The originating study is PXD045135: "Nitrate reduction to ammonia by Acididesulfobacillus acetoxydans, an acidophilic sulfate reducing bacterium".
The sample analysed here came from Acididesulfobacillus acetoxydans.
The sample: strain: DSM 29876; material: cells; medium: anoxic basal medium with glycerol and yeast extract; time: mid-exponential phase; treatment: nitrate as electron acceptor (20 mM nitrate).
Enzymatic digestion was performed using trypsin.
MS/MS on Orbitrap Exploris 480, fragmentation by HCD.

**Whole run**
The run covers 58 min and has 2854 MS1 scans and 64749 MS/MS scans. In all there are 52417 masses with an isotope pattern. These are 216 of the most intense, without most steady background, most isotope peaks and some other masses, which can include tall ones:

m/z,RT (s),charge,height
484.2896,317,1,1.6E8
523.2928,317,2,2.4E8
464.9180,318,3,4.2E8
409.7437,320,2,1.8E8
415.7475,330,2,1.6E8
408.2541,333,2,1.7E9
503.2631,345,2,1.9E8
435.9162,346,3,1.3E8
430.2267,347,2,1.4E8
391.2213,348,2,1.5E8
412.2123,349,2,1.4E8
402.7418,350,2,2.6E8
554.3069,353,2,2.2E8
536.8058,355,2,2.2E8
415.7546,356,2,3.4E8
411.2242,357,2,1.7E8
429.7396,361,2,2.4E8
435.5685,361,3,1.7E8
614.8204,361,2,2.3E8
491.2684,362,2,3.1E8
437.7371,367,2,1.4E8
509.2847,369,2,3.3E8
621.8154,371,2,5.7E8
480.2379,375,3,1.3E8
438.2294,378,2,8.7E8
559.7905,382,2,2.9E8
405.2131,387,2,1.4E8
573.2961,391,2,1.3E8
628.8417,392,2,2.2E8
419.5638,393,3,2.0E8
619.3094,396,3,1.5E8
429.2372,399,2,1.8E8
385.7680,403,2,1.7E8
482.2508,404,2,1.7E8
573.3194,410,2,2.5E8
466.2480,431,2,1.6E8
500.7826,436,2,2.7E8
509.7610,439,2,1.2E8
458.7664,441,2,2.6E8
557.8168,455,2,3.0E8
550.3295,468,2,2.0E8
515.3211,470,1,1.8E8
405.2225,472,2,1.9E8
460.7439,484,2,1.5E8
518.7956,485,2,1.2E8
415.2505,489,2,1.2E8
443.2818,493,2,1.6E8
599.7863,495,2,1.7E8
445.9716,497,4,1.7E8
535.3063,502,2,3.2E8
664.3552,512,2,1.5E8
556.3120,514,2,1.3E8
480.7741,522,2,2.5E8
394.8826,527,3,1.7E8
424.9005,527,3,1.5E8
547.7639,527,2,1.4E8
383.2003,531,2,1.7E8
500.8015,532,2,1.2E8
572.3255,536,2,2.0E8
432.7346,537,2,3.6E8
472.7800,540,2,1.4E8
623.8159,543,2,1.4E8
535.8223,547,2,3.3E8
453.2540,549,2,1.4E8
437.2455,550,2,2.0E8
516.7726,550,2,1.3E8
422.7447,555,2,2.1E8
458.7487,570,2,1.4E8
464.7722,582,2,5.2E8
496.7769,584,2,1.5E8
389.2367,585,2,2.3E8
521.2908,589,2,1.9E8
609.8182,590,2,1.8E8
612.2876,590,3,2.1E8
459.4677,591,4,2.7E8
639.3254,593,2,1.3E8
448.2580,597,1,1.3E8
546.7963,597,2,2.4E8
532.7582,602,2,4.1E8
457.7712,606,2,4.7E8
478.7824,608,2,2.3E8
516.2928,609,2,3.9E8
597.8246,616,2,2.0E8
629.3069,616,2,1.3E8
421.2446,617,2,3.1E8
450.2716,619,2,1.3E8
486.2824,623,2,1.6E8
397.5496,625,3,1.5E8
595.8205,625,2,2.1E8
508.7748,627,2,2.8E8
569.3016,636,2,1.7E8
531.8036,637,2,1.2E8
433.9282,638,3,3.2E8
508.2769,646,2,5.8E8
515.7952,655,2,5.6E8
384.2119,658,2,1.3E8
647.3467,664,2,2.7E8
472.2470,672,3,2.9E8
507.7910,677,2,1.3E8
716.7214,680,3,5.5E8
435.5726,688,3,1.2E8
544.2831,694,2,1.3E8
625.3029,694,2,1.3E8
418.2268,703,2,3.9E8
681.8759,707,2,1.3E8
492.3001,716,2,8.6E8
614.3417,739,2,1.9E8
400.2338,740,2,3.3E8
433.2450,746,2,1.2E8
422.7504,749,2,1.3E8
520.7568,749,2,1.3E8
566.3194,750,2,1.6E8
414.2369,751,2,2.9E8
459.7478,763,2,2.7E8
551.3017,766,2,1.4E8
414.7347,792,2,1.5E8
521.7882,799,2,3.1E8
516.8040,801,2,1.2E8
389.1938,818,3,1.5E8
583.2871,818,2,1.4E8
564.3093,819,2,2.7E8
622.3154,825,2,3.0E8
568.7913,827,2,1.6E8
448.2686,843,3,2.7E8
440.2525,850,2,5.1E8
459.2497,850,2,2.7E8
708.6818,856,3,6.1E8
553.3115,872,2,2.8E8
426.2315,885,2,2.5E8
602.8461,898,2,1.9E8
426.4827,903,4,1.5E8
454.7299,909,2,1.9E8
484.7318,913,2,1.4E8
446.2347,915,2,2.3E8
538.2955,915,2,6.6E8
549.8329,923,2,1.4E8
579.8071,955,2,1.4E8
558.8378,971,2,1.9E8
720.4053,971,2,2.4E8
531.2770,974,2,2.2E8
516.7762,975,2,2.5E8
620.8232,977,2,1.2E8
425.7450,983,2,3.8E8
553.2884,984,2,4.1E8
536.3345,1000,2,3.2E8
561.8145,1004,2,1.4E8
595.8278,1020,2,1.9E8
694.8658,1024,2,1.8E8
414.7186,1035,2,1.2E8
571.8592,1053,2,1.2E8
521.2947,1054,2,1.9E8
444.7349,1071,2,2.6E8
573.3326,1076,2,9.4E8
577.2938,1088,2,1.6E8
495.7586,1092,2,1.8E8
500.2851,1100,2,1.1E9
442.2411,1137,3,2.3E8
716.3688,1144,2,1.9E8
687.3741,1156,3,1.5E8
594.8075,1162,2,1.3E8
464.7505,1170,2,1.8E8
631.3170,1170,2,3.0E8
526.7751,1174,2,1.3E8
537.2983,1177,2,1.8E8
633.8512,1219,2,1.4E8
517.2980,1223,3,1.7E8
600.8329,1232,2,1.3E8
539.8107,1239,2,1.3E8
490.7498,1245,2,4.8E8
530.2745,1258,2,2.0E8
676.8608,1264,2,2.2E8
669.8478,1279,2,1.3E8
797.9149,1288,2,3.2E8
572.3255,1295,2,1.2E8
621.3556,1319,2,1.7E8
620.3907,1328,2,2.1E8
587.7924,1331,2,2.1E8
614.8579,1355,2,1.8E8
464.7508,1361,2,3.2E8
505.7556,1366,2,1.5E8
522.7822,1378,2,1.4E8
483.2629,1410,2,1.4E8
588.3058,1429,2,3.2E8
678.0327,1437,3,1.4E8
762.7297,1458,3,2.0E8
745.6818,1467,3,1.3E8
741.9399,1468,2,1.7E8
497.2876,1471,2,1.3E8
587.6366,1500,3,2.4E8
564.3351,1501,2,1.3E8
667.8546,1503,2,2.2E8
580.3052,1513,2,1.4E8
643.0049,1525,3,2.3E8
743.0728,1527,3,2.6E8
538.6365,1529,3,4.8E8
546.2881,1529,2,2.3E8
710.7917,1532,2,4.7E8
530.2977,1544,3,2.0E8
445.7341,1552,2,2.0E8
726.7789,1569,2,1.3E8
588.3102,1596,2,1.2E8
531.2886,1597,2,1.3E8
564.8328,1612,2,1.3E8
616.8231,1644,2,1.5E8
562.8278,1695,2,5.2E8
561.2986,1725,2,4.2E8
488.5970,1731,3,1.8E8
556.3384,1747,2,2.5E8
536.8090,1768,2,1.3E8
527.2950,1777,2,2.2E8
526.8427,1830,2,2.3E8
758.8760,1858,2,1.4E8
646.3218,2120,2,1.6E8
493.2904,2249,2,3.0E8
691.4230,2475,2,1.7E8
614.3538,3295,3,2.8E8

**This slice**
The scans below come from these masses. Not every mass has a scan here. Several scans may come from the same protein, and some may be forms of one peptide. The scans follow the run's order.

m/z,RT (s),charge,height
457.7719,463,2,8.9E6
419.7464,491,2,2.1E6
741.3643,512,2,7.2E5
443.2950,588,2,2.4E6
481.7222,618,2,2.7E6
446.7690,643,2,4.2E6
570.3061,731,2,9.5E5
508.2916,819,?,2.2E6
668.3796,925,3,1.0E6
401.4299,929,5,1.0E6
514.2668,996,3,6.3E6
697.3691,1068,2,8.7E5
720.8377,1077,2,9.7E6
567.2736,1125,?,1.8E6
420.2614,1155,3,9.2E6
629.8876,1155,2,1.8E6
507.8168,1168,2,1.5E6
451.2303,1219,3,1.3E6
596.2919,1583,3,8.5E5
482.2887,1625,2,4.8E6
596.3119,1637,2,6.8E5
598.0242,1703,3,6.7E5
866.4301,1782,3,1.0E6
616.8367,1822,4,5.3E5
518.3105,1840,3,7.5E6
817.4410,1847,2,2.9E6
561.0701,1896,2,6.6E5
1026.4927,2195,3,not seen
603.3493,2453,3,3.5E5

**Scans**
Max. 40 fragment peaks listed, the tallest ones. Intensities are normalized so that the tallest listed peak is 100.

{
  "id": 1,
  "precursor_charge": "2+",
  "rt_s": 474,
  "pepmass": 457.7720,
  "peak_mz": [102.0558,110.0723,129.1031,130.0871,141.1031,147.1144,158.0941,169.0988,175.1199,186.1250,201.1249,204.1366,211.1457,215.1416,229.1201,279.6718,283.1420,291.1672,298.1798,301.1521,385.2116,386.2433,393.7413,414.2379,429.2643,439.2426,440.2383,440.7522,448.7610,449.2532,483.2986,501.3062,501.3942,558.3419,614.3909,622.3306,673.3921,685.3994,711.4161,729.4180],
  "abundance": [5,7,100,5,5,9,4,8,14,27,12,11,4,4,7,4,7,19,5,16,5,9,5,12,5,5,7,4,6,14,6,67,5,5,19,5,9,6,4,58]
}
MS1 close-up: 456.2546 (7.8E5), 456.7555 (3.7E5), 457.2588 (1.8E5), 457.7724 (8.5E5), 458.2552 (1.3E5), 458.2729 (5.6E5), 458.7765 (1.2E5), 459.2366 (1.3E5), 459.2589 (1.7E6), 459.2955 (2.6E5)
Peptide candidates:
#1 GKDLPLSGK | 0.99
From: NAD(P)H:quinone oxidoreductase (DEACI_0812, A0A8S0W9Q2)
Labelled peaks:
m/z 129.1031: y1-H2O
m/z 130.0871: y1-NH3
m/z 147.1144: y1
m/z 169.0988: b2-NH3
m/z 186.1250: b2
m/z 201.1249: internal LS
m/z 204.1366: y2
m/z 211.1457: internal LP
m/z 229.1201: internal DL
m/z 283.1420: b3-H2O
m/z 291.1672: y3
m/z 298.1798: internal PLS
m/z 301.1521: b3
m/z 386.2433: y4-H2O
m/z 414.2379: b4
m/z 429.2643: y8++
m/z 448.7610: precursor-H2O++
m/z 449.2532: precursor-NH3++
m/z 483.2986: y5-H2O
m/z 501.3062: y5
m/z 614.3909: y6
m/z 711.4161: b7
m/z 729.4180: y7

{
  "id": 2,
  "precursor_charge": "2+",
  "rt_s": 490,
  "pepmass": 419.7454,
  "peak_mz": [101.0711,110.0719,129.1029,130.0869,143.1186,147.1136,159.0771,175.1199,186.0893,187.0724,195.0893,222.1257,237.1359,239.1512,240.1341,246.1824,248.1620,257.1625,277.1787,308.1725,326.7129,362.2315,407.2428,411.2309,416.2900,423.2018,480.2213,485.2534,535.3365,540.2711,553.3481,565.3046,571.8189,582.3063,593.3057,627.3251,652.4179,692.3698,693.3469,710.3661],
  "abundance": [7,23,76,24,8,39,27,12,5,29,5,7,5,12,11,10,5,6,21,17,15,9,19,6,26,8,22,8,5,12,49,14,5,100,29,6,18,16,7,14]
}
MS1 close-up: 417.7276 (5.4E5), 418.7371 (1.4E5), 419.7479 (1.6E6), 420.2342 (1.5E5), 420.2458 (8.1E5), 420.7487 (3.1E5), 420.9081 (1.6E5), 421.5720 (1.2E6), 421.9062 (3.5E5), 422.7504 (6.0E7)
Peptide candidates:
#1 DAVHGIVK | 0.99
From: Acetaldehyde dehydrogenase (DEACI_1574, A0A8S0WXF1)
Labelled peaks:
m/z 110.0719: Imm-H
m/z 129.1029: y1-H2O
m/z 130.0869: y1-NH3
m/z 147.1136: y1
m/z 159.0771: a2
m/z 187.0724: b2
m/z 195.0893: internal HG
m/z 237.1359: internal VH
m/z 246.1824: y2
m/z 277.1787: y5++
m/z 308.1725: internal AVH
m/z 326.7129: y6++
m/z 362.2315: y7++
m/z 407.2428: internal VHGI
m/z 411.2309: precursor-NH3++
m/z 416.2900: y4
m/z 423.2018: b4
m/z 480.2213: b5
m/z 553.3481: y5
m/z 593.3057: b6
m/z 652.4179: y6
m/z 692.3698: b7

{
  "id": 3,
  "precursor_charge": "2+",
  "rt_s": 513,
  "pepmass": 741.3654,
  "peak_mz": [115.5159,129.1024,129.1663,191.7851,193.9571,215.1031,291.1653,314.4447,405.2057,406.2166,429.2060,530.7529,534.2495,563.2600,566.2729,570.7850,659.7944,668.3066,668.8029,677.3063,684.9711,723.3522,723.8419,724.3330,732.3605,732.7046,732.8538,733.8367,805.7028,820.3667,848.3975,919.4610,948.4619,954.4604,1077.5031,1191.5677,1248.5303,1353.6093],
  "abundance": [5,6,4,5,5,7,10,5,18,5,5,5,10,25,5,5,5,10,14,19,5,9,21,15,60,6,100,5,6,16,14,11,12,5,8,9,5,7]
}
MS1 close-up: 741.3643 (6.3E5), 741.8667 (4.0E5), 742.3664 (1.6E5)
Peptide candidates:
#1 QRYDAWKENGSK | 0.99
From: Trimethylamine methyltransferase MttB (DEACI_1268, A0A8S0Y2C3)
Labelled peaks:
m/z 129.1024: y1-H2O
m/z 291.1653: y3
m/z 405.2057: y4
m/z 429.2060: internal KENG
m/z 530.7529: b8-NH3++
m/z 534.2495: y5
m/z 563.2600: b4
m/z 659.7944: b11-NH3++
m/z 668.3066: b11++
m/z 668.8029: b11++ M+1
m/z 732.3605: precursor-H2O++
m/z 732.8538: precursor-NH3++
m/z 820.3667: b6
m/z 919.4610: y8
m/z 948.4619: b7
m/z 1077.5031: b8
m/z 1191.5677: b9

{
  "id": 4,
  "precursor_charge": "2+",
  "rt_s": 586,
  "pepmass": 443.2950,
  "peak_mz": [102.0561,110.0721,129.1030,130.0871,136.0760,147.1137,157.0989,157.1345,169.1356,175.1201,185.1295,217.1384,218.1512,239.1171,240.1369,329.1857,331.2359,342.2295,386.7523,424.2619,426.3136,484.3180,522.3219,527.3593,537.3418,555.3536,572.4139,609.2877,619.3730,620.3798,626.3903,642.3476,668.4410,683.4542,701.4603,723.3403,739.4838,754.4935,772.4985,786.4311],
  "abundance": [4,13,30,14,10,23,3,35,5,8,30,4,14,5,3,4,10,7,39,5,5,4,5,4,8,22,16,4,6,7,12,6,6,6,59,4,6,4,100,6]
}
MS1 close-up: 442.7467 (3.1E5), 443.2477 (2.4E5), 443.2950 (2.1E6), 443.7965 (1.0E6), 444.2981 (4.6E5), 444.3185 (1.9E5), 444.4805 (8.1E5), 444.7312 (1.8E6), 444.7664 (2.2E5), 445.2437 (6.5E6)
Peptide candidates:
#1 IAEKLLAK | 0.90
#2 LAEKILAK | 0.05
From: Acetaldehyde dehydrogenase (DEACI_1574, A0A8S0WXF1)
Labelled peaks (top candidate):
m/z 102.0561: Imm-E
m/z 129.1030: y1-H2O
m/z 130.0871: y1-NH3
m/z 147.1137: y1
m/z 157.1345: a2
m/z 185.1295: b2
m/z 218.1512: y2
m/z 329.1857: internal AEK
m/z 331.2359: y3
m/z 342.2295: y6-H2O++
m/z 386.7523: y7++
m/z 424.2619: b4-H2O
m/z 426.3136: y4-H2O
m/z 484.3180: internal EKLL
m/z 527.3593: a5
m/z 537.3418: b5-H2O
m/z 555.3536: b5
m/z 572.4139: y5
m/z 668.4410: b6
m/z 683.4542: y6-H2O
m/z 701.4603: y6
m/z 754.4935: y7-H2O
m/z 772.4985: y7

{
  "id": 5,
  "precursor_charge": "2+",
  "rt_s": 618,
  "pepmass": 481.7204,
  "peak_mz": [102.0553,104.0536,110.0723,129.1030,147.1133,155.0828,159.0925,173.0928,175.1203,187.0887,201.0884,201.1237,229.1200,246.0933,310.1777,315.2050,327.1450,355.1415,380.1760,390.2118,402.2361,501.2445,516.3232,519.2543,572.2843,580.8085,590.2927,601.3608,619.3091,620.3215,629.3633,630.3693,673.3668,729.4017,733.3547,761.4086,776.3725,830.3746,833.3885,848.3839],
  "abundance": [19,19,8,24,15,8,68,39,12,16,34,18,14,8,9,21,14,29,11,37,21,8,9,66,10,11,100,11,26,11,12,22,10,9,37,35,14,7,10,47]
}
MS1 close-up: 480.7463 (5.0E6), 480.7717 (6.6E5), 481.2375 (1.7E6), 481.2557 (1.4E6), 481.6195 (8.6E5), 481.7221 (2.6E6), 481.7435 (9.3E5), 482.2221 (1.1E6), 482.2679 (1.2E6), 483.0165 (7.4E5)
Peptide candidates:
#1 EGWAETNR | 0.99
From: SAM-dependent methyltransferase (DEACI_0241, A0A8S0W9W5)
Labelled peaks:
m/z 102.0553: a1
m/z 159.0925: Imm-W
m/z 173.0928: internal AE-CO
m/z 175.1203: y1
m/z 201.0884: internal AE
m/z 355.1415: b3-H2O
m/z 380.1760: y6-NH3++
m/z 390.2118: y3
m/z 501.2445: y4-H2O
m/z 519.2543: y4
m/z 572.2843: y5-H2O
m/z 590.2927: y5
m/z 776.3725: y6
m/z 833.3885: y7

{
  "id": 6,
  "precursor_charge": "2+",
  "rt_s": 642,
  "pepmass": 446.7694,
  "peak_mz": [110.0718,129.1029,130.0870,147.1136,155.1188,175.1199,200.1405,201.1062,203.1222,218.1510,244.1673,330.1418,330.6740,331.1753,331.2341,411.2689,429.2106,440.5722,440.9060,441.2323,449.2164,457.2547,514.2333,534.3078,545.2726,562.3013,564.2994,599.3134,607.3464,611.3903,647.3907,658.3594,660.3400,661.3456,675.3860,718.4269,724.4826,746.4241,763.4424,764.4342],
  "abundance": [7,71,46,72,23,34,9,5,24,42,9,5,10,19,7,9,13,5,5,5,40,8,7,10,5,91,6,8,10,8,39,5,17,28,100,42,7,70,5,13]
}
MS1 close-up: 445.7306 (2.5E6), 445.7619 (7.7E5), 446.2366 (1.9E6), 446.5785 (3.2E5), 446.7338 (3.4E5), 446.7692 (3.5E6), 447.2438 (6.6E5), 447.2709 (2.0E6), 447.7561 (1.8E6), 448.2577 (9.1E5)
Peptide candidates:
#1 RYEILAK | 0.99
From: 3-sulfolactaldehyde dehydrogenase (DEACI_1737, A0A8S0W4R4)
Labelled peaks:
m/z 129.1029: y1-H2O
m/z 130.0870: y1-NH3
m/z 147.1136: y1
m/z 200.1405: y2-H2O
m/z 218.1510: y2
m/z 331.2341: y3
m/z 449.2164: b3
m/z 534.3078: a4
m/z 545.2726: b4-NH3
m/z 562.3013: b4
m/z 647.3907: a5
m/z 658.3594: b5-NH3
m/z 675.3860: b5
m/z 718.4269: a6
m/z 746.4241: b6

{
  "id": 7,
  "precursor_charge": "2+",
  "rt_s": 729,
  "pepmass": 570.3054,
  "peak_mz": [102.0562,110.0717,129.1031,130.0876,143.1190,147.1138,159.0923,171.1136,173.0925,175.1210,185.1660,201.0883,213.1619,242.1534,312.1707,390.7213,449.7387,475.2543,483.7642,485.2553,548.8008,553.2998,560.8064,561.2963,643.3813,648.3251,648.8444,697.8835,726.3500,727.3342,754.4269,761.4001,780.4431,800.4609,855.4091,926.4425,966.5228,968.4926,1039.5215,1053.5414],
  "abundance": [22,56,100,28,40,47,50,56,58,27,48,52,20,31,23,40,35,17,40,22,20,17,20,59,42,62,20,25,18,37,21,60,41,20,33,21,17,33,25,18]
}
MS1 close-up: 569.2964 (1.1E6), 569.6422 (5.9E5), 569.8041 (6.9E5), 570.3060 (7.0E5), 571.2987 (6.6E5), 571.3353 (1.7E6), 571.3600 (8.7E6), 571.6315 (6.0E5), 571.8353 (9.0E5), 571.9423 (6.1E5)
Peptide candidates:
#1 AVAHLVNEMR | 0.99
From: GntR-type HTH domain protein (DEACI_0902, A0A8S0W9L5)
Labelled peaks:
m/z 102.0562: Imm-E
m/z 110.0717: Imm-H
m/z 143.1190: a2
m/z 171.1136: b2
m/z 175.1210: y1
m/z 242.1534: b3
m/z 449.7387: y7++
m/z 485.2553: y8++
m/z 561.2963: precursor-H2O++
m/z 648.3251: y5
m/z 761.4001: y6

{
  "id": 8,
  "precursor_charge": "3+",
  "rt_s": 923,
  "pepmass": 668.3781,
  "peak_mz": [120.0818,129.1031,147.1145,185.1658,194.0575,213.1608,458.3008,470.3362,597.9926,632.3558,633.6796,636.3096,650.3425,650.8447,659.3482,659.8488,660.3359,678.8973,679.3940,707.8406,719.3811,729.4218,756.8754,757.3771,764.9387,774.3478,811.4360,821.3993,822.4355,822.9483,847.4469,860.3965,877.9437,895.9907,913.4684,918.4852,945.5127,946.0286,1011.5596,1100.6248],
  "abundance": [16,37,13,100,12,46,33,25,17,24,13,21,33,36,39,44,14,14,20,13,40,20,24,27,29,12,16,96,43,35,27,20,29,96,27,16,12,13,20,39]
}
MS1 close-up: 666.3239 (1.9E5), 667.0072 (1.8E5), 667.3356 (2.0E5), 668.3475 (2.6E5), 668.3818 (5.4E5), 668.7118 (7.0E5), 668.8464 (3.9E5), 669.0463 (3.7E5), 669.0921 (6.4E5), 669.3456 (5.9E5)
Peptide candidates:
#1 IVFDATGAKPHSTHAPLLK | 0.99
From: Acetaldehyde dehydrogenase (DEACI_1574, A0A8S0WXF1)
Labelled peaks:
m/z 120.0818: Imm-F
m/z 129.1031: y1-H2O
m/z 147.1145: y1
m/z 185.1658: a2
m/z 213.1608: b2
m/z 470.3362: y4
m/z 678.8973: y13++
m/z 679.3940: y13++ M+1
m/z 729.4218: y14++
m/z 757.3771: b8-H2O
m/z 764.9387: y15++
m/z 822.4355: y16++
m/z 895.9907: y17++
m/z 945.5127: y18++
m/z 1100.6248: y10
Probable second peptide in the scan: NGRTETDGRPELSVEIAQSGQSGRK, charge 4, m/z 668.84; its peaks: y6 632.3558, y7 719.3811, b7 774.3478, y8 847.4469, y9 918.4852

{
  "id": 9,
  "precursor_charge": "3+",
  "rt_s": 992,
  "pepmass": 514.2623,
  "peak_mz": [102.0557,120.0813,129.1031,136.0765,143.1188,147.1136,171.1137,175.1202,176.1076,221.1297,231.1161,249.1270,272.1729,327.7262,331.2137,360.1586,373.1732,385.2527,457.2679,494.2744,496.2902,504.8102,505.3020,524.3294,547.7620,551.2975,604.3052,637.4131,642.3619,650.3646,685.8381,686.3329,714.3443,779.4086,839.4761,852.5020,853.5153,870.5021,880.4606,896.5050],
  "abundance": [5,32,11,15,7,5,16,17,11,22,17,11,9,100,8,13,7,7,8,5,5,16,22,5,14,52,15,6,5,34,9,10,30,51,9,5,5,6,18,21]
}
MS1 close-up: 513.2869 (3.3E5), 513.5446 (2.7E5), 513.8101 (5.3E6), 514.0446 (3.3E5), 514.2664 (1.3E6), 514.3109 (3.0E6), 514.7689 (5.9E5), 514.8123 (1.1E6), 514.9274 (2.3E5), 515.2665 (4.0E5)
Peptide candidates:
#1 LGYLMMDEKERR | 0.99
From: PD-(D/E)XK nuclease family transposase (DEACI_0120, A0A8S0WKN4)
Labelled peaks:
m/z 102.0557: Imm-E
m/z 136.0765: Imm-Y
m/z 143.1188: a2
m/z 171.1137: b2
m/z 175.1202: y1
m/z 547.7620: y8++
m/z 604.3052: y9++
m/z 685.8381: y10++
m/z 714.3443: y11++

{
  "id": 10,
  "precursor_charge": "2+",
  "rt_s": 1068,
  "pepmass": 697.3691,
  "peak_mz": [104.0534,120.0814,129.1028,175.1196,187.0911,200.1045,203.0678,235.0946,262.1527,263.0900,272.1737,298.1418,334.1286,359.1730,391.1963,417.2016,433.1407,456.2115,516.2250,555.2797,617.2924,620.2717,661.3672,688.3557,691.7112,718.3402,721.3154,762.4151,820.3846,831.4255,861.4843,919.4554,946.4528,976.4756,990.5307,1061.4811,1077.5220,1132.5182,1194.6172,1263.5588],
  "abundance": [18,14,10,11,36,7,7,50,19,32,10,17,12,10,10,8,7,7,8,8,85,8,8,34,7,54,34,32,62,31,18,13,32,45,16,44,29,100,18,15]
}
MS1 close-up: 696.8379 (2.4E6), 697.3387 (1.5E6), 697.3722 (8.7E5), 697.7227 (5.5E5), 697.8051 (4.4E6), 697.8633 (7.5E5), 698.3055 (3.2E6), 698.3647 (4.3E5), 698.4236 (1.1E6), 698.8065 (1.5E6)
Peptide candidates:
#1 QAGFEVTQATVSR | 0.90
From: Arginine repressor (argR, A0A8S0W3Y6)
Labelled peaks:
m/z 120.0814: Imm-F
m/z 175.1196: y1
m/z 200.1045: b2
m/z 262.1527: y2
m/z 661.3672: y6
m/z 688.3557: precursor-H2O++
m/z 762.4151: y7
m/z 861.4843: y8
m/z 990.5307: y9
m/z 1194.6172: y11
Probable second peptide in the scan: MMADDLTPEESR, charge 2, m/z 697.80; its peaks: b2 263.0900, b3 334.1286, y3 391.1963, y5 617.2924, y6 718.3402, y7 831.4255, y8 946.4528, y9 1061.4811, y10 1132.5182, y11 1263.5588

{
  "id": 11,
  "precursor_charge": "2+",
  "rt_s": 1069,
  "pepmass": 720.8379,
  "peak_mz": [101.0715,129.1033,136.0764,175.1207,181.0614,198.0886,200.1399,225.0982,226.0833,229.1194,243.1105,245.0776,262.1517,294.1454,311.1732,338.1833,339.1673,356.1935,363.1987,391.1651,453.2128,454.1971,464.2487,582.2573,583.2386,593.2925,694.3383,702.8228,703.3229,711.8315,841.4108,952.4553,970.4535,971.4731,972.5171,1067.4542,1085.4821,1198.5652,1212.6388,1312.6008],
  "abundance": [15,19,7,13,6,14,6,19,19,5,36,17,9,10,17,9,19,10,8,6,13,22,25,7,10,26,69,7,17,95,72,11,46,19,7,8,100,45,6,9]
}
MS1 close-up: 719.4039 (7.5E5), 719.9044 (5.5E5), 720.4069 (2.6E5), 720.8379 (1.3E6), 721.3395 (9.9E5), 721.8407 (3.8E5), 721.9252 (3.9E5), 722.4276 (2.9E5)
Peptide candidates:
#1 QNIDEFTETTSR | 0.99
From: Acetaldehyde dehydrogenase (DEACI_1574, A0A8S0WXF1)
Labelled peaks:
m/z 101.0715: a1
m/z 175.1207: y1
m/z 225.0982: b2-H2O
m/z 226.0833: b2-NH3
m/z 229.1194: internal ID
m/z 243.1105: b2
m/z 245.0776: internal DE
m/z 262.1517: y2
m/z 338.1833: b3-H2O
m/z 339.1673: b3-NH3
m/z 356.1935: b3
m/z 363.1987: y3
m/z 453.2128: b4-H2O
m/z 454.1971: b4-NH3
m/z 464.2487: y4
m/z 582.2573: b5-H2O
m/z 583.2386: b5-NH3
m/z 593.2925: y5
m/z 694.3383: y6
m/z 711.8315: precursor-H2O++
m/z 841.4108: y7
m/z 970.4535: y8
m/z 1085.4821: y9
m/z 1198.5652: y10
m/z 1312.6008: y11

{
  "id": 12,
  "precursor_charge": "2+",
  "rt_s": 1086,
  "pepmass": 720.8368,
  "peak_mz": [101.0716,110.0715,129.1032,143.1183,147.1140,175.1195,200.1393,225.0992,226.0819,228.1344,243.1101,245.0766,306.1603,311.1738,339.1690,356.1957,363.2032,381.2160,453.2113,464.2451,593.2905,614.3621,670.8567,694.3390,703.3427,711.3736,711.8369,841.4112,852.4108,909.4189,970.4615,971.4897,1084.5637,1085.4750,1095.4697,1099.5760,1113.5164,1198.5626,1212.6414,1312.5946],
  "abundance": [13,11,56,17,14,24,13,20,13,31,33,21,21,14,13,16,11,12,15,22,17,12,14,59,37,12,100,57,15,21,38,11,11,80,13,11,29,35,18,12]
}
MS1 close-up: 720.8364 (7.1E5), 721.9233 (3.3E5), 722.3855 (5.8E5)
Same precursor as scan 11 and at about the same time. The peaks in common include that scan's y4, y5, y6, y7, y8, y9, y10 and y11.
Peptide candidates:
#1 QNIDEFTETTSR | 0.99
From: Acetaldehyde dehydrogenase (DEACI_1574, A0A8S0WXF1)
Labelled peaks:
m/z 101.0716: a1
m/z 175.1195: y1
m/z 200.1393: internal NI-CO
m/z 225.0992: b2-H2O
m/z 226.0819: b2-NH3
m/z 228.1344: internal NI
m/z 243.1101: b2
m/z 245.0766: internal DE
m/z 339.1690: b3-NH3
m/z 356.1957: b3
m/z 363.2032: y3
m/z 453.2113: b4-H2O
m/z 464.2451: y4
m/z 593.2905: y5
m/z 694.3390: y6
m/z 711.8369: precursor-H2O++
m/z 841.4112: y7
m/z 970.4615: y8
m/z 1085.4750: y9
m/z 1198.5626: y10
m/z 1312.5946: y11

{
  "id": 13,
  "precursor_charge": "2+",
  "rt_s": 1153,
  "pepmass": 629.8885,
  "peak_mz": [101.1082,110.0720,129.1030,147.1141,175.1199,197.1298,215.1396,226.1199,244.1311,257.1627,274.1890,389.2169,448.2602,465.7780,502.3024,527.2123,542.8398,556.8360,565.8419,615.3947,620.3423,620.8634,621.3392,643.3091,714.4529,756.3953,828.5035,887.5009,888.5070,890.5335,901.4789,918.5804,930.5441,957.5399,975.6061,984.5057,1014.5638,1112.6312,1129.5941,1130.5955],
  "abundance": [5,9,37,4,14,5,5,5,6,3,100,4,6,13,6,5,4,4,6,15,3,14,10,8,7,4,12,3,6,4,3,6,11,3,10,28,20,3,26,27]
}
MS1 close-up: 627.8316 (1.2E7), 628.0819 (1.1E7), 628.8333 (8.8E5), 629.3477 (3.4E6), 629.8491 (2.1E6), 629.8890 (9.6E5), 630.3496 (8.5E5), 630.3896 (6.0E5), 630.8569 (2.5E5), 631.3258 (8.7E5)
Peptide candidates:
#1 LRVPPILEGHK | 0.90
From: Acetaldehyde dehydrogenase (DEACI_1574, A0A8S0WXF1)
Labelled peaks:
m/z 101.1082: Imm-K
m/z 110.0720: Imm-H
m/z 129.1030: y1-H2O
m/z 147.1141: y1
m/z 556.8360: b10++
m/z 918.5804: b8
m/z 975.6061: b9
Probable second peptide in the scan: KDGENVLLDVR, charge 2, m/z 629.35; its peaks: y1 175.1199, b2 244.1311, y2 274.1890, y3 389.2169, y4 502.3024, b6 643.3091, y6 714.4529, y8 957.5399, b9 984.5057, y9 1014.5638

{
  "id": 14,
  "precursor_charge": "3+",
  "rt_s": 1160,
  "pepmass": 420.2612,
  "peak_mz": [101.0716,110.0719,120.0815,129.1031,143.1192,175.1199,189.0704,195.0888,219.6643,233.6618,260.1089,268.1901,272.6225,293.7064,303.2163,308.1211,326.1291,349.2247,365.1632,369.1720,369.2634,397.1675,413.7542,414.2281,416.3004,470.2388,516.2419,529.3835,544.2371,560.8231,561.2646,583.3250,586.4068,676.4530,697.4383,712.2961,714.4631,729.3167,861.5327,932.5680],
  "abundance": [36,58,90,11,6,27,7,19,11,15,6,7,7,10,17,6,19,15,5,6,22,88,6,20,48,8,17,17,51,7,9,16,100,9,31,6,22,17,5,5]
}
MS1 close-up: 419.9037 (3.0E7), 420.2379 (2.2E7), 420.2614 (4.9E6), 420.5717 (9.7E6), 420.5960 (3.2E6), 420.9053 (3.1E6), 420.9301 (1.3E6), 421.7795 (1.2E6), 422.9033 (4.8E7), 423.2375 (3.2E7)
Peptide candidates:
#1 LRVPPILEGHK | 0.90
From: Acetaldehyde dehydrogenase (DEACI_1574, A0A8S0WXF1)
Labelled peaks:
m/z 110.0719: Imm-H
m/z 129.1031: y1-H2O
m/z 233.6618: b4++
m/z 369.2634: b3
m/z 470.2388: y4
m/z 583.3250: y5
m/z 676.4530: b6
Probable second peptide in the scan: HGMAFQGLLKR, charge 3, m/z 419.90; its peaks: y1 175.1199, b2 195.0888, y2 303.2163, b3 326.1291, b4 397.1675, y3 416.3004, y4 529.3835, b5 544.2371, y5 586.4068, y6 714.4631, b7 729.3167, y7 861.5327, y8 932.5680

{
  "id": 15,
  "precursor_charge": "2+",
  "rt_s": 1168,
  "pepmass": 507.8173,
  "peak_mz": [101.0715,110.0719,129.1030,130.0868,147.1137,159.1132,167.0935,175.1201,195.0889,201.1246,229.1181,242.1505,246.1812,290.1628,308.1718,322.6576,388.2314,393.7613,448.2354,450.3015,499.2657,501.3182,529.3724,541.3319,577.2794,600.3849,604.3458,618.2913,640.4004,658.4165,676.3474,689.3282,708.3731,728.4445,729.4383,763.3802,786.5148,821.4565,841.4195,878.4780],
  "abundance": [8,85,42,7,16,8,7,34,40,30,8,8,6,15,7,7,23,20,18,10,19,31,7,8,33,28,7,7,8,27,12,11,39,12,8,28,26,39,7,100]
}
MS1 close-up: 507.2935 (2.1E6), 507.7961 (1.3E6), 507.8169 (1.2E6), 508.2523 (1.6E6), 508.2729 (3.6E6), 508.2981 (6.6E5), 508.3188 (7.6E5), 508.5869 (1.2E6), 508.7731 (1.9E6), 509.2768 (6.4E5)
Peptide candidates:
#1 DIKELGLVK | 0.99
From: Arginine repressor (argR, A0A8S0W3Y6)
Labelled peaks:
m/z 129.1030: y1-H2O
m/z 130.0868: y1-NH3
m/z 147.1137: y1
m/z 201.1246: a2
m/z 229.1181: b2
m/z 246.1812: y2
m/z 393.7613: y7++
m/z 450.3015: y8++
m/z 529.3724: y5
m/z 640.4004: y6-H2O
m/z 658.4165: y6
m/z 786.5148: y7
Probable second peptide in the scan: M(+15.99)KDLNAASVEAAMR, charge 3, m/z 508.25; its peaks: y1 175.1201, y4 448.2354, y5 577.2794, b5 618.2913, y6 676.3474, b6 689.3282, y7 763.3802

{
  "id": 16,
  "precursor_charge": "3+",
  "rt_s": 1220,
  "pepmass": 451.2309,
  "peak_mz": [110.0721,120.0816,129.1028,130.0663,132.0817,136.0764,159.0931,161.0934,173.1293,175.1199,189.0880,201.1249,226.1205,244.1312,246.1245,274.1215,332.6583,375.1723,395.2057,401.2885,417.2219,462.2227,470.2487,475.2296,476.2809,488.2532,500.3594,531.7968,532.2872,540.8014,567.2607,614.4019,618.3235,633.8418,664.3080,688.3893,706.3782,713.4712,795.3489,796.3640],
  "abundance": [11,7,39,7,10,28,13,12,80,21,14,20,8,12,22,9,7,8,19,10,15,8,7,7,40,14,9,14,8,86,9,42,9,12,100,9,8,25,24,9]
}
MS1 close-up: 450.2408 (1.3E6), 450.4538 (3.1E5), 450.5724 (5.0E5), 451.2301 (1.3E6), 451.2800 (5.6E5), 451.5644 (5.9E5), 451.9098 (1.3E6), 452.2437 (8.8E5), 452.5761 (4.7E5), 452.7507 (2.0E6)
Peptide candidates:
#1 SLIDKMPGDYGR | 0.99
From: 1,4-alpha-glucan branching enzyme GlgB (glgB, A0A8S0Y483)
Labelled peaks:
m/z 136.0764: Imm-Y
m/z 173.1293: a2
m/z 175.1199: y1
m/z 201.1249: b2
m/z 332.6583: y6++
m/z 375.1723: internal DKM
m/z 395.2057: y3
m/z 462.2227: y8++
m/z 488.2532: internal IDKM
m/z 567.2607: y5
m/z 664.3080: y6
m/z 795.3489: y7

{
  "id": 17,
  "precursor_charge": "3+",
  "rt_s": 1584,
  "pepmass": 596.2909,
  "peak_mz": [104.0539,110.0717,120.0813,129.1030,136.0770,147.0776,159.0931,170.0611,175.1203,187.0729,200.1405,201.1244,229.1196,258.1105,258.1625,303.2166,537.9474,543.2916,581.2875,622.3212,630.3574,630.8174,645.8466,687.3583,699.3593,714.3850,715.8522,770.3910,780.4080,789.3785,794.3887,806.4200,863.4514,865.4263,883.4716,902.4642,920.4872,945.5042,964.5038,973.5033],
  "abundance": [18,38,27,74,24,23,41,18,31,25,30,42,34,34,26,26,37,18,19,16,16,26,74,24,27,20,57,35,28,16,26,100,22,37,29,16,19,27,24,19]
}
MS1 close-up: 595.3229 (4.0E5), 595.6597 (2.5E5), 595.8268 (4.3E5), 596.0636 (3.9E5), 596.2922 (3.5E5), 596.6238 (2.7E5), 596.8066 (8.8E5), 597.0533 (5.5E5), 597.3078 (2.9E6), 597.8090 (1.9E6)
Peptide candidates:
#1 ADAVGMMEVLAGHSDKR | 0.90
From: SAM-dependent methyltransferase (DEACI_0241, A0A8S0W9W5)
Labelled peaks:
m/z 104.0539: Imm-M
m/z 110.0717: Imm-H
m/z 175.1203: y1
m/z 187.0729: b2
m/z 258.1105: b3
m/z 303.2166: y2
m/z 699.3593: y6
m/z 715.8522: y13++
m/z 770.3910: y7

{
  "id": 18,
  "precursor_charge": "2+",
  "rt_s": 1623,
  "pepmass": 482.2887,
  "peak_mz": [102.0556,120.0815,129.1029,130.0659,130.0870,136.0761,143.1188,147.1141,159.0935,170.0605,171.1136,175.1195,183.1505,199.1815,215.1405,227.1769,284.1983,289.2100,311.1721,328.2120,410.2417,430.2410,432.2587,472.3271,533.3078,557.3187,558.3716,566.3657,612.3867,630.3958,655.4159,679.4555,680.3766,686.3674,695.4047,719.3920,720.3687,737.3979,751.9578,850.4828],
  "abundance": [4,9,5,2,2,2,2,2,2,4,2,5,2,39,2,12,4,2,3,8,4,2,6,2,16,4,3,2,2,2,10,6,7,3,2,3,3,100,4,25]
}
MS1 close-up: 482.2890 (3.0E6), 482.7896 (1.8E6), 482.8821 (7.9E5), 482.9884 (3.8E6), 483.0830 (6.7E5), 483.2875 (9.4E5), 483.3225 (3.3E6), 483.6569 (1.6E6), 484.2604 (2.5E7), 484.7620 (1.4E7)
Peptide candidates:
#1 ILGFTGSLR | 0.99
From: NAD(P)H:quinone oxidoreductase (DEACI_0812, A0A8S0W9Q2)
Labelled peaks:
m/z 120.0815: Imm-F
m/z 143.1188: internal LG-CO
m/z 171.1136: internal LG
m/z 175.1195: y1
m/z 199.1815: a2
m/z 227.1769: b2
m/z 284.1983: b3
m/z 432.2587: y4
m/z 533.3078: y5
m/z 680.3766: y6
m/z 719.3920: y7-H2O
m/z 720.3687: y7-NH3
m/z 737.3979: y7
m/z 850.4828: y8
Probable second peptide in the scan: RLTWEEGTALLR, charge 3, m/z 482.27; its peaks: y4 472.3271, b4 557.3187, y6 630.3958, b5 686.3674

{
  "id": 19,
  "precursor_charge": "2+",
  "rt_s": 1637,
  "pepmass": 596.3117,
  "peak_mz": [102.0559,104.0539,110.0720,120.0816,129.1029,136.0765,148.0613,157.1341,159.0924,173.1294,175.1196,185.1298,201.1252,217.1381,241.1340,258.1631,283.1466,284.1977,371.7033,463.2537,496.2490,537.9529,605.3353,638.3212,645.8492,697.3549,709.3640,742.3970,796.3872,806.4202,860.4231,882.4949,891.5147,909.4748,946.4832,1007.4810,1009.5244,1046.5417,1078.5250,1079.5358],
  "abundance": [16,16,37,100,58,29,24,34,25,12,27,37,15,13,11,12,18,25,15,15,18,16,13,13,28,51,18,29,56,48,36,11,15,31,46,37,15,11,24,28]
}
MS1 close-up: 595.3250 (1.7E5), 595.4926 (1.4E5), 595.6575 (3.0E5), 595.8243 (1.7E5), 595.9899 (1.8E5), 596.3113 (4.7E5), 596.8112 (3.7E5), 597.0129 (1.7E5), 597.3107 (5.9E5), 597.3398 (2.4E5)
Peptide candidates:
#1 IAFYSFTGSAK | 0.99
From: 3-sulfolactaldehyde dehydrogenase (DEACI_1737, A0A8S0W4R4)
Labelled peaks:
m/z 120.0816: Imm-F
m/z 129.1029: y1-H2O
m/z 136.0765: Imm-Y
m/z 157.1341: a2
m/z 185.1298: b2
m/z 201.1252: y2-NH3
m/z 463.2537: y5
m/z 697.3549: y7
m/z 860.4231: y8
m/z 1007.4810: y9
m/z 1078.5250: y10
m/z 1079.5358: y10 M+1

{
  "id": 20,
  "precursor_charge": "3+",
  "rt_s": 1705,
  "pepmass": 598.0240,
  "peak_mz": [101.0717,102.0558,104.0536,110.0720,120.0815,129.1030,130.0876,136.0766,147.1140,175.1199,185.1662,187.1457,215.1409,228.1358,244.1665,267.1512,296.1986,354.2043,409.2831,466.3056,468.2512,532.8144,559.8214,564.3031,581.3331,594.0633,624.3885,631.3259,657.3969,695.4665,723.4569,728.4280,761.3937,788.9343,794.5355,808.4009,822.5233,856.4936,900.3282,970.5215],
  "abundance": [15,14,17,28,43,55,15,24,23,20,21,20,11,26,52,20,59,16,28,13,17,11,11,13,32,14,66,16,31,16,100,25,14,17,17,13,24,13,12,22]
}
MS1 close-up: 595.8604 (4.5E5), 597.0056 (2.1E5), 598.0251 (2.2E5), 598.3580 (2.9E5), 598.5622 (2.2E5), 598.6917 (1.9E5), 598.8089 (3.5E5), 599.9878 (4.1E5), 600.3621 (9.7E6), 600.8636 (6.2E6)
Peptide candidates:
#1 VRIPSAVVNQALNSVPK | 0.99
From: Trimethylamine methyltransferase MttB (DEACI_1268, A0A8S0Y2C3)
Labelled peaks:
m/z 101.0717: Imm-Q
m/z 129.1030: y1-H2O
m/z 130.0876: y1-NH3
m/z 147.1140: y1
m/z 228.1358: internal LN
m/z 244.1665: y2
m/z 466.3056: b4
m/z 532.8144: b10++
m/z 559.8214: b11-NH3++
m/z 624.3885: b6
m/z 657.3969: y6
m/z 723.4569: b7
m/z 728.4280: y7
m/z 822.5233: b8
m/z 856.4936: y8
m/z 970.5215: y9

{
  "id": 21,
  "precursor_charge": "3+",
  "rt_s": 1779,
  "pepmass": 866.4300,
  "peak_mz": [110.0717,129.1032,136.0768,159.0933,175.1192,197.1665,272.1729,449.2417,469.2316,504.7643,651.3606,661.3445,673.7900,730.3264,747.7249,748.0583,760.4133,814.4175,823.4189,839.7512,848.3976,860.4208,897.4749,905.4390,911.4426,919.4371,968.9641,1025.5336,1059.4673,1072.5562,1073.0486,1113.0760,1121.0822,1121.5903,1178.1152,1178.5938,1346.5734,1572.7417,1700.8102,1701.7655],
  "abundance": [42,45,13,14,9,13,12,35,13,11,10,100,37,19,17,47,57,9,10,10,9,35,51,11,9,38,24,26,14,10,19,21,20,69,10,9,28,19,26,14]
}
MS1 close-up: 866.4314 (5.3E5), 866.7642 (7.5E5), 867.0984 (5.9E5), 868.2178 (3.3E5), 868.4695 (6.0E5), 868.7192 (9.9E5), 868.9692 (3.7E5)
Peptide candidates:
#1 EGWAETNRDTGEILQHVGAFGGPR | 0.90
From: SAM-dependent methyltransferase (DEACI_0241, A0A8S0W9W5)
Labelled peaks:
m/z 110.0717: Imm-H
m/z 159.0933: Imm-W
m/z 175.1192: y1
m/z 272.1729: y2
m/z 449.2417: y9++
m/z 504.7643: y10-NH3++
m/z 661.3445: y7
m/z 673.7900: b12++
m/z 730.3264: b13++
m/z 760.4133: y8
m/z 823.4189: y23+++
m/z 860.4208: precursor-H2O+++
m/z 897.4749: y9
m/z 919.4371: b16++
m/z 968.9641: b17++
m/z 1025.5336: y10
m/z 1059.4673: b9
m/z 1113.0760: y21++
m/z 1121.5903: y11-NH3
m/z 1346.5734: b12
m/z 1572.7417: b14
m/z 1700.8102: b15

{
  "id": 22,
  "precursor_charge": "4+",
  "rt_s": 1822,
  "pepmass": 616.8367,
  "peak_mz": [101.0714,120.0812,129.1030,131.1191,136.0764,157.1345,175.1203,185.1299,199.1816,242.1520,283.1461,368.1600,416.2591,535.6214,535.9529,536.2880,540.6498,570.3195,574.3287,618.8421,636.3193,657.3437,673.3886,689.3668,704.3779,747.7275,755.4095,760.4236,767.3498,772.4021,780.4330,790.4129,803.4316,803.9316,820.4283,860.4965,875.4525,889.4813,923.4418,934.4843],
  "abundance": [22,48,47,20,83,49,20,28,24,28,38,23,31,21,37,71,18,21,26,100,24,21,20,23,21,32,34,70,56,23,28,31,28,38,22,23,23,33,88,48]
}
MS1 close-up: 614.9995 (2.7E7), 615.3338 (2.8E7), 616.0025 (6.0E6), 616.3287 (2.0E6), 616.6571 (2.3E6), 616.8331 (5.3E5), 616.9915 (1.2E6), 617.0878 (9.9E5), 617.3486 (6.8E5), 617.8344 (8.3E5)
Peptide candidates:
#1 IQELITQEAVHTQEELADKLR | 0.90
From: Arginine repressor (argR, A0A8S0W3Y6)
Labelled peaks:
m/z 101.0714: Imm-Q
m/z 175.1203: y1
m/z 242.1520: b2
m/z 755.4095: y13++
m/z 934.4843: y16++

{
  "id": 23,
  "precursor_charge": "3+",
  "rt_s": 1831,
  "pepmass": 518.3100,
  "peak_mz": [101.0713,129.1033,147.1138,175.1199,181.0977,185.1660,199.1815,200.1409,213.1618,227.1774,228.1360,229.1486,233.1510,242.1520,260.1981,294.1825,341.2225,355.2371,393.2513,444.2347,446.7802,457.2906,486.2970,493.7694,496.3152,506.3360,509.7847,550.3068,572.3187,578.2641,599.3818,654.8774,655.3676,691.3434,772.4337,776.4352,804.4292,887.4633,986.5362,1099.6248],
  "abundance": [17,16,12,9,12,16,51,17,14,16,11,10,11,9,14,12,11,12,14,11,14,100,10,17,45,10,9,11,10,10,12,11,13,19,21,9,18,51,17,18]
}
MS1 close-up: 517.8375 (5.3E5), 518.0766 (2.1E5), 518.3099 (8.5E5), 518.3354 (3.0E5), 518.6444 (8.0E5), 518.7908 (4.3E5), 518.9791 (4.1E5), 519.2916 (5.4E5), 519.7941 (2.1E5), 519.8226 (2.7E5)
Peptide candidates:
#1 LLQVLVDSLDPGKR | 0.99
From: NAD(P)H:quinone oxidoreductase (DEACI_0812, A0A8S0W9Q2)
Labelled peaks:
m/z 101.0713: Imm-Q
m/z 175.1199: y1
m/z 185.1660: internal VL-CO
m/z 199.1815: a2
m/z 200.1409: internal QV-CO
m/z 213.1618: internal VL
m/z 227.1774: b2
m/z 228.1360: internal QV
m/z 229.1486: y4++
m/z 242.1520: internal LQ
m/z 341.2225: internal LQV
m/z 355.2371: b3
m/z 444.2347: y8++
m/z 457.2906: y4
m/z 493.7694: y9++
m/z 550.3068: y10++
m/z 572.3187: y5
m/z 654.8774: y12-H2O++
m/z 655.3676: y12-NH3++
m/z 772.4337: y7
m/z 887.4633: y8
m/z 986.5362: y9
m/z 1099.6248: y10

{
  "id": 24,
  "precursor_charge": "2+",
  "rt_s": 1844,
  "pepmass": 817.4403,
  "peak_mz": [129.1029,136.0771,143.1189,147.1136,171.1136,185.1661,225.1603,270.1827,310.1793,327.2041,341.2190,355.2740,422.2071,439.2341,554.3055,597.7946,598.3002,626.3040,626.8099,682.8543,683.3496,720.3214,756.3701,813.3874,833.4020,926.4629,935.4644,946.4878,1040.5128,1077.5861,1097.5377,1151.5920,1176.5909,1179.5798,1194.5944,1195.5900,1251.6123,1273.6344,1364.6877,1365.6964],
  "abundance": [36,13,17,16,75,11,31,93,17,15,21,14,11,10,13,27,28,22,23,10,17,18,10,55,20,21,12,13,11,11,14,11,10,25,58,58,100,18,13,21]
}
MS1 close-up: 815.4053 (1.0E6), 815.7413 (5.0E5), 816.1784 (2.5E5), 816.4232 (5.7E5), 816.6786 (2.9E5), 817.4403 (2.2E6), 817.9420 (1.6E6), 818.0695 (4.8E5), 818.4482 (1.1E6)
Peptide candidates:
#1 VAVIGPGNIGSDLMYK | 0.99
From: Acetaldehyde dehydrogenase (DEACI_1574, A0A8S0WXF1)
Labelled peaks:
m/z 129.1029: y1-H2O
m/z 136.0771: Imm-Y
m/z 143.1189: a2
m/z 147.1136: y1
m/z 171.1136: b2
m/z 270.1827: b3
m/z 310.1793: y2
m/z 341.2190: internal AVIG
m/z 439.2341: internal PGNIG
m/z 554.3055: y4
m/z 597.7946: y11++
m/z 598.3002: y11++ M+1
m/z 626.3040: y12++
m/z 626.8099: y12++ M+1
m/z 682.8543: y13++
m/z 756.3701: y6
m/z 813.3874: y7
m/z 926.4629: y8
m/z 1040.5128: y9
m/z 1097.5377: y10
m/z 1176.5909: y11-H2O
m/z 1194.5944: y11
m/z 1195.5900: y11 M+1
m/z 1251.6123: y12
m/z 1364.6877: y13
m/z 1365.6964: y13 M+1
Probable second peptide in the scan: AYTTRVGEGPFPTELLEETGER, charge 3, m/z 818.07; its peaks: y6 720.3214, y7 833.4020, b9 935.4644, y8 946.4878, b11 1179.5798, y11 1273.6344

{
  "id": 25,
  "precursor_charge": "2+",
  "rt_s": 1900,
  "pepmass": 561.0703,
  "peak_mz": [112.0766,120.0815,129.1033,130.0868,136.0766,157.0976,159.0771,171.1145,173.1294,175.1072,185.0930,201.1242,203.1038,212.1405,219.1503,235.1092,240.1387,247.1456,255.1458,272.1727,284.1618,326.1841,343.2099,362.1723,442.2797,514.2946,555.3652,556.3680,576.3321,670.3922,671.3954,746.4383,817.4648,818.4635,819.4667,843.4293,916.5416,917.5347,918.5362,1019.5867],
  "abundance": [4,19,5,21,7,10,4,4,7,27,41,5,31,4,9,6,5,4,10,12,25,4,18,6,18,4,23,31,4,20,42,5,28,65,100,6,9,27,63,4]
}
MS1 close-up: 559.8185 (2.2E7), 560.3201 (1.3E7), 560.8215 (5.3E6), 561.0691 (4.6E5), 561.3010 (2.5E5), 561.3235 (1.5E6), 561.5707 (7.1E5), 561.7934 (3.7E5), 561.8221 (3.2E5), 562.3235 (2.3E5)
Peptide candidates: unidentified

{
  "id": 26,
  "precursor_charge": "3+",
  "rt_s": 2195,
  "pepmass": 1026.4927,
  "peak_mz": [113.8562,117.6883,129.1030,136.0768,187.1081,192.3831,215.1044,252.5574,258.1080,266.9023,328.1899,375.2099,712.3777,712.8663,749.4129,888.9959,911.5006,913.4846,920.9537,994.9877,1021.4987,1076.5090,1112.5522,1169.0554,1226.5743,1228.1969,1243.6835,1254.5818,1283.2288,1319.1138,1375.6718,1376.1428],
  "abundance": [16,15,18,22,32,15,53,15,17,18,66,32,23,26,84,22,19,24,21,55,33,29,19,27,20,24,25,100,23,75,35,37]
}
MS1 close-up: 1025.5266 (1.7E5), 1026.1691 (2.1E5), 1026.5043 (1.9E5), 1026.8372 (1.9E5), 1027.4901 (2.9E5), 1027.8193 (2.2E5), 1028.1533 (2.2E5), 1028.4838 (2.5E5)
Peptide candidates: unassigned

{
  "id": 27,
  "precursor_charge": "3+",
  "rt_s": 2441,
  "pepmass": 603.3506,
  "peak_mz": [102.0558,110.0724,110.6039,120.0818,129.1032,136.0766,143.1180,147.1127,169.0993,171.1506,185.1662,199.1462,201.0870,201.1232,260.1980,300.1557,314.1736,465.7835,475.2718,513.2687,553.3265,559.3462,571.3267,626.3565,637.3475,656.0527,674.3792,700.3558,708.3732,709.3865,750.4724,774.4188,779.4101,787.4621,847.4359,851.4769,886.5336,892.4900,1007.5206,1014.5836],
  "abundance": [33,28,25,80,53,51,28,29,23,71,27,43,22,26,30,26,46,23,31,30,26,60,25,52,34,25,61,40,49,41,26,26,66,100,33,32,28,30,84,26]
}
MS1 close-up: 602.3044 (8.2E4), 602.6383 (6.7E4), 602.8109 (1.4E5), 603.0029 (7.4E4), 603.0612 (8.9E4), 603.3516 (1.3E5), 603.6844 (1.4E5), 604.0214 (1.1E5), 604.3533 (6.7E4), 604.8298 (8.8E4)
Peptide candidates:
#1 AAQELLPAGAVLDIADLK | 0.99
From: NAD(P)H:quinone oxidoreductase (DEACI_0812, A0A8S0W9Q2)
Labelled peaks:
m/z 102.0558: Imm-E
m/z 129.1032: y1-H2O
m/z 147.1127: y1
m/z 260.1980: y2
m/z 300.1557: internal DIA
m/z 513.2687: b5
m/z 559.3462: y5
m/z 626.3565: b6
m/z 674.3792: y6
m/z 787.4621: y7
m/z 851.4769: b9
m/z 886.5336: y8
m/z 1014.5836: y10
Probable second peptide in the scan: VVDLAAYVAER, charge 2, m/z 603.33; its peaks: b2 199.1462, b3 314.1736, y6 708.3732, y7 779.4101, y8 892.4900, y9 1007.5206

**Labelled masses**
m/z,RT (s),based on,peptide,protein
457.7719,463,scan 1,GKDLPLSGK,NAD(P)H:quinone oxidoreductase (A0A8S0W9Q2)
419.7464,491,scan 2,DAVHGIVK,Acetaldehyde dehydrogenase (A0A8S0WXF1)
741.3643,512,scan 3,QRYDAWKENGSK,Trimethylamine methyltransferase MttB (A0A8S0Y2C3)
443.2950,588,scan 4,IAEKLLAK,Acetaldehyde dehydrogenase (A0A8S0WXF1)
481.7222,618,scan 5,EGWAETNR,SAM-dependent methyltransferase (A0A8S0W9W5)
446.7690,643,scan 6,RYEILAK,3-sulfolactaldehyde dehydrogenase (A0A8S0W4R4)
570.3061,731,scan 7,AVAHLVNEMR,GntR-type HTH domain protein (A0A8S0W9L5)
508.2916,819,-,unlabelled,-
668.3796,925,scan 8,IVFDATGAKPHSTHAPLLK,Acetaldehyde dehydrogenase (A0A8S0WXF1)
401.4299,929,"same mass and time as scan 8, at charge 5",IVFDATGAKPHSTHAPLLK,Acetaldehyde dehydrogenase (A0A8S0WXF1)
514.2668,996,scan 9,LGYLMMDEKERR,PD-(D/E)XK nuclease family transposase (A0A8S0WKN4)
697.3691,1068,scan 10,QAGFEVTQATVSR,argR
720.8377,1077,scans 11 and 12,QNIDEFTETTSR,Acetaldehyde dehydrogenase (A0A8S0WXF1)
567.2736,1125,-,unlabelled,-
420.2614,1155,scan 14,LRVPPILEGHK,Acetaldehyde dehydrogenase (A0A8S0WXF1)
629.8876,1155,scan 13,LRVPPILEGHK,Acetaldehyde dehydrogenase (A0A8S0WXF1)
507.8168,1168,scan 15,DIKELGLVK,argR
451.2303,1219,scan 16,SLIDKMPGDYGR,glgB
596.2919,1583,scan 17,ADAVGMMEVLAGHSDKR,SAM-dependent methyltransferase (A0A8S0W9W5)
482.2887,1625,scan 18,ILGFTGSLR,NAD(P)H:quinone oxidoreductase (A0A8S0W9Q2)
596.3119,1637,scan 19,IAFYSFTGSAK,3-sulfolactaldehyde dehydrogenase (A0A8S0W4R4)
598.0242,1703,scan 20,VRIPSAVVNQALNSVPK,Trimethylamine methyltransferase MttB (A0A8S0Y2C3)
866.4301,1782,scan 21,EGWAETNRDTGEILQHVGAFGGPR,SAM-dependent methyltransferase (A0A8S0W9W5)
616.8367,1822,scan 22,IQELITQEAVHTQEELADKLR,argR
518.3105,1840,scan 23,LLQVLVDSLDPGKR,NAD(P)H:quinone oxidoreductase (A0A8S0W9Q2)
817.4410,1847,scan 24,VAVIGPGNIGSDLMYK,Acetaldehyde dehydrogenase (A0A8S0WXF1)
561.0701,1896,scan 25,unlabelled,-
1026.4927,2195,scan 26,unlabelled,-
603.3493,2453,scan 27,AAQELLPAGAVLDIADLK,NAD(P)H:quinone oxidoreductase (A0A8S0W9Q2)

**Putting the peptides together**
- Scans 1, 18, 23 and 27: 4 peptides of NAD(P)H:quinone oxidoreductase (DEACI_0812, A0A8S0W9Q2). These scans cover residues 7-15, 26-43, 99-107 and 172-185 of its 188 residues.
- Scans 2, 4, 8, 11, 12, 13, 14 and 24: 6 peptides of Acetaldehyde dehydrogenase (DEACI_1574, A0A8S0WXF1). These scans cover residues 6-21, 68-86, 162-173, 217-224, 235-245 and 280-287 of its 291 residues.
- Scans 3 and 20: 2 peptides of Trimethylamine methyltransferase MttB (DEACI_1268, A0A8S0Y2C3). These scans cover residues 62-78 and 432-443 of its 485 residues.
- Scans 5, 17 and 21: 3 peptides of SAM-dependent methyltransferase (DEACI_0241, A0A8S0W9W5). These scans cover residues 65-81 and 170-193 of its 266 residues.
- Scans 6 and 19: 2 peptides of 3-sulfolactaldehyde dehydrogenase (DEACI_1737, A0A8S0W4R4). These scans cover residues 63-69 and 221-231 of its 477 residues.
- Scans 10, 15 and 22: 3 peptides of Arginine repressor (argR, A0A8S0W3Y6). These scans cover residues 9-51 of its 150 residues.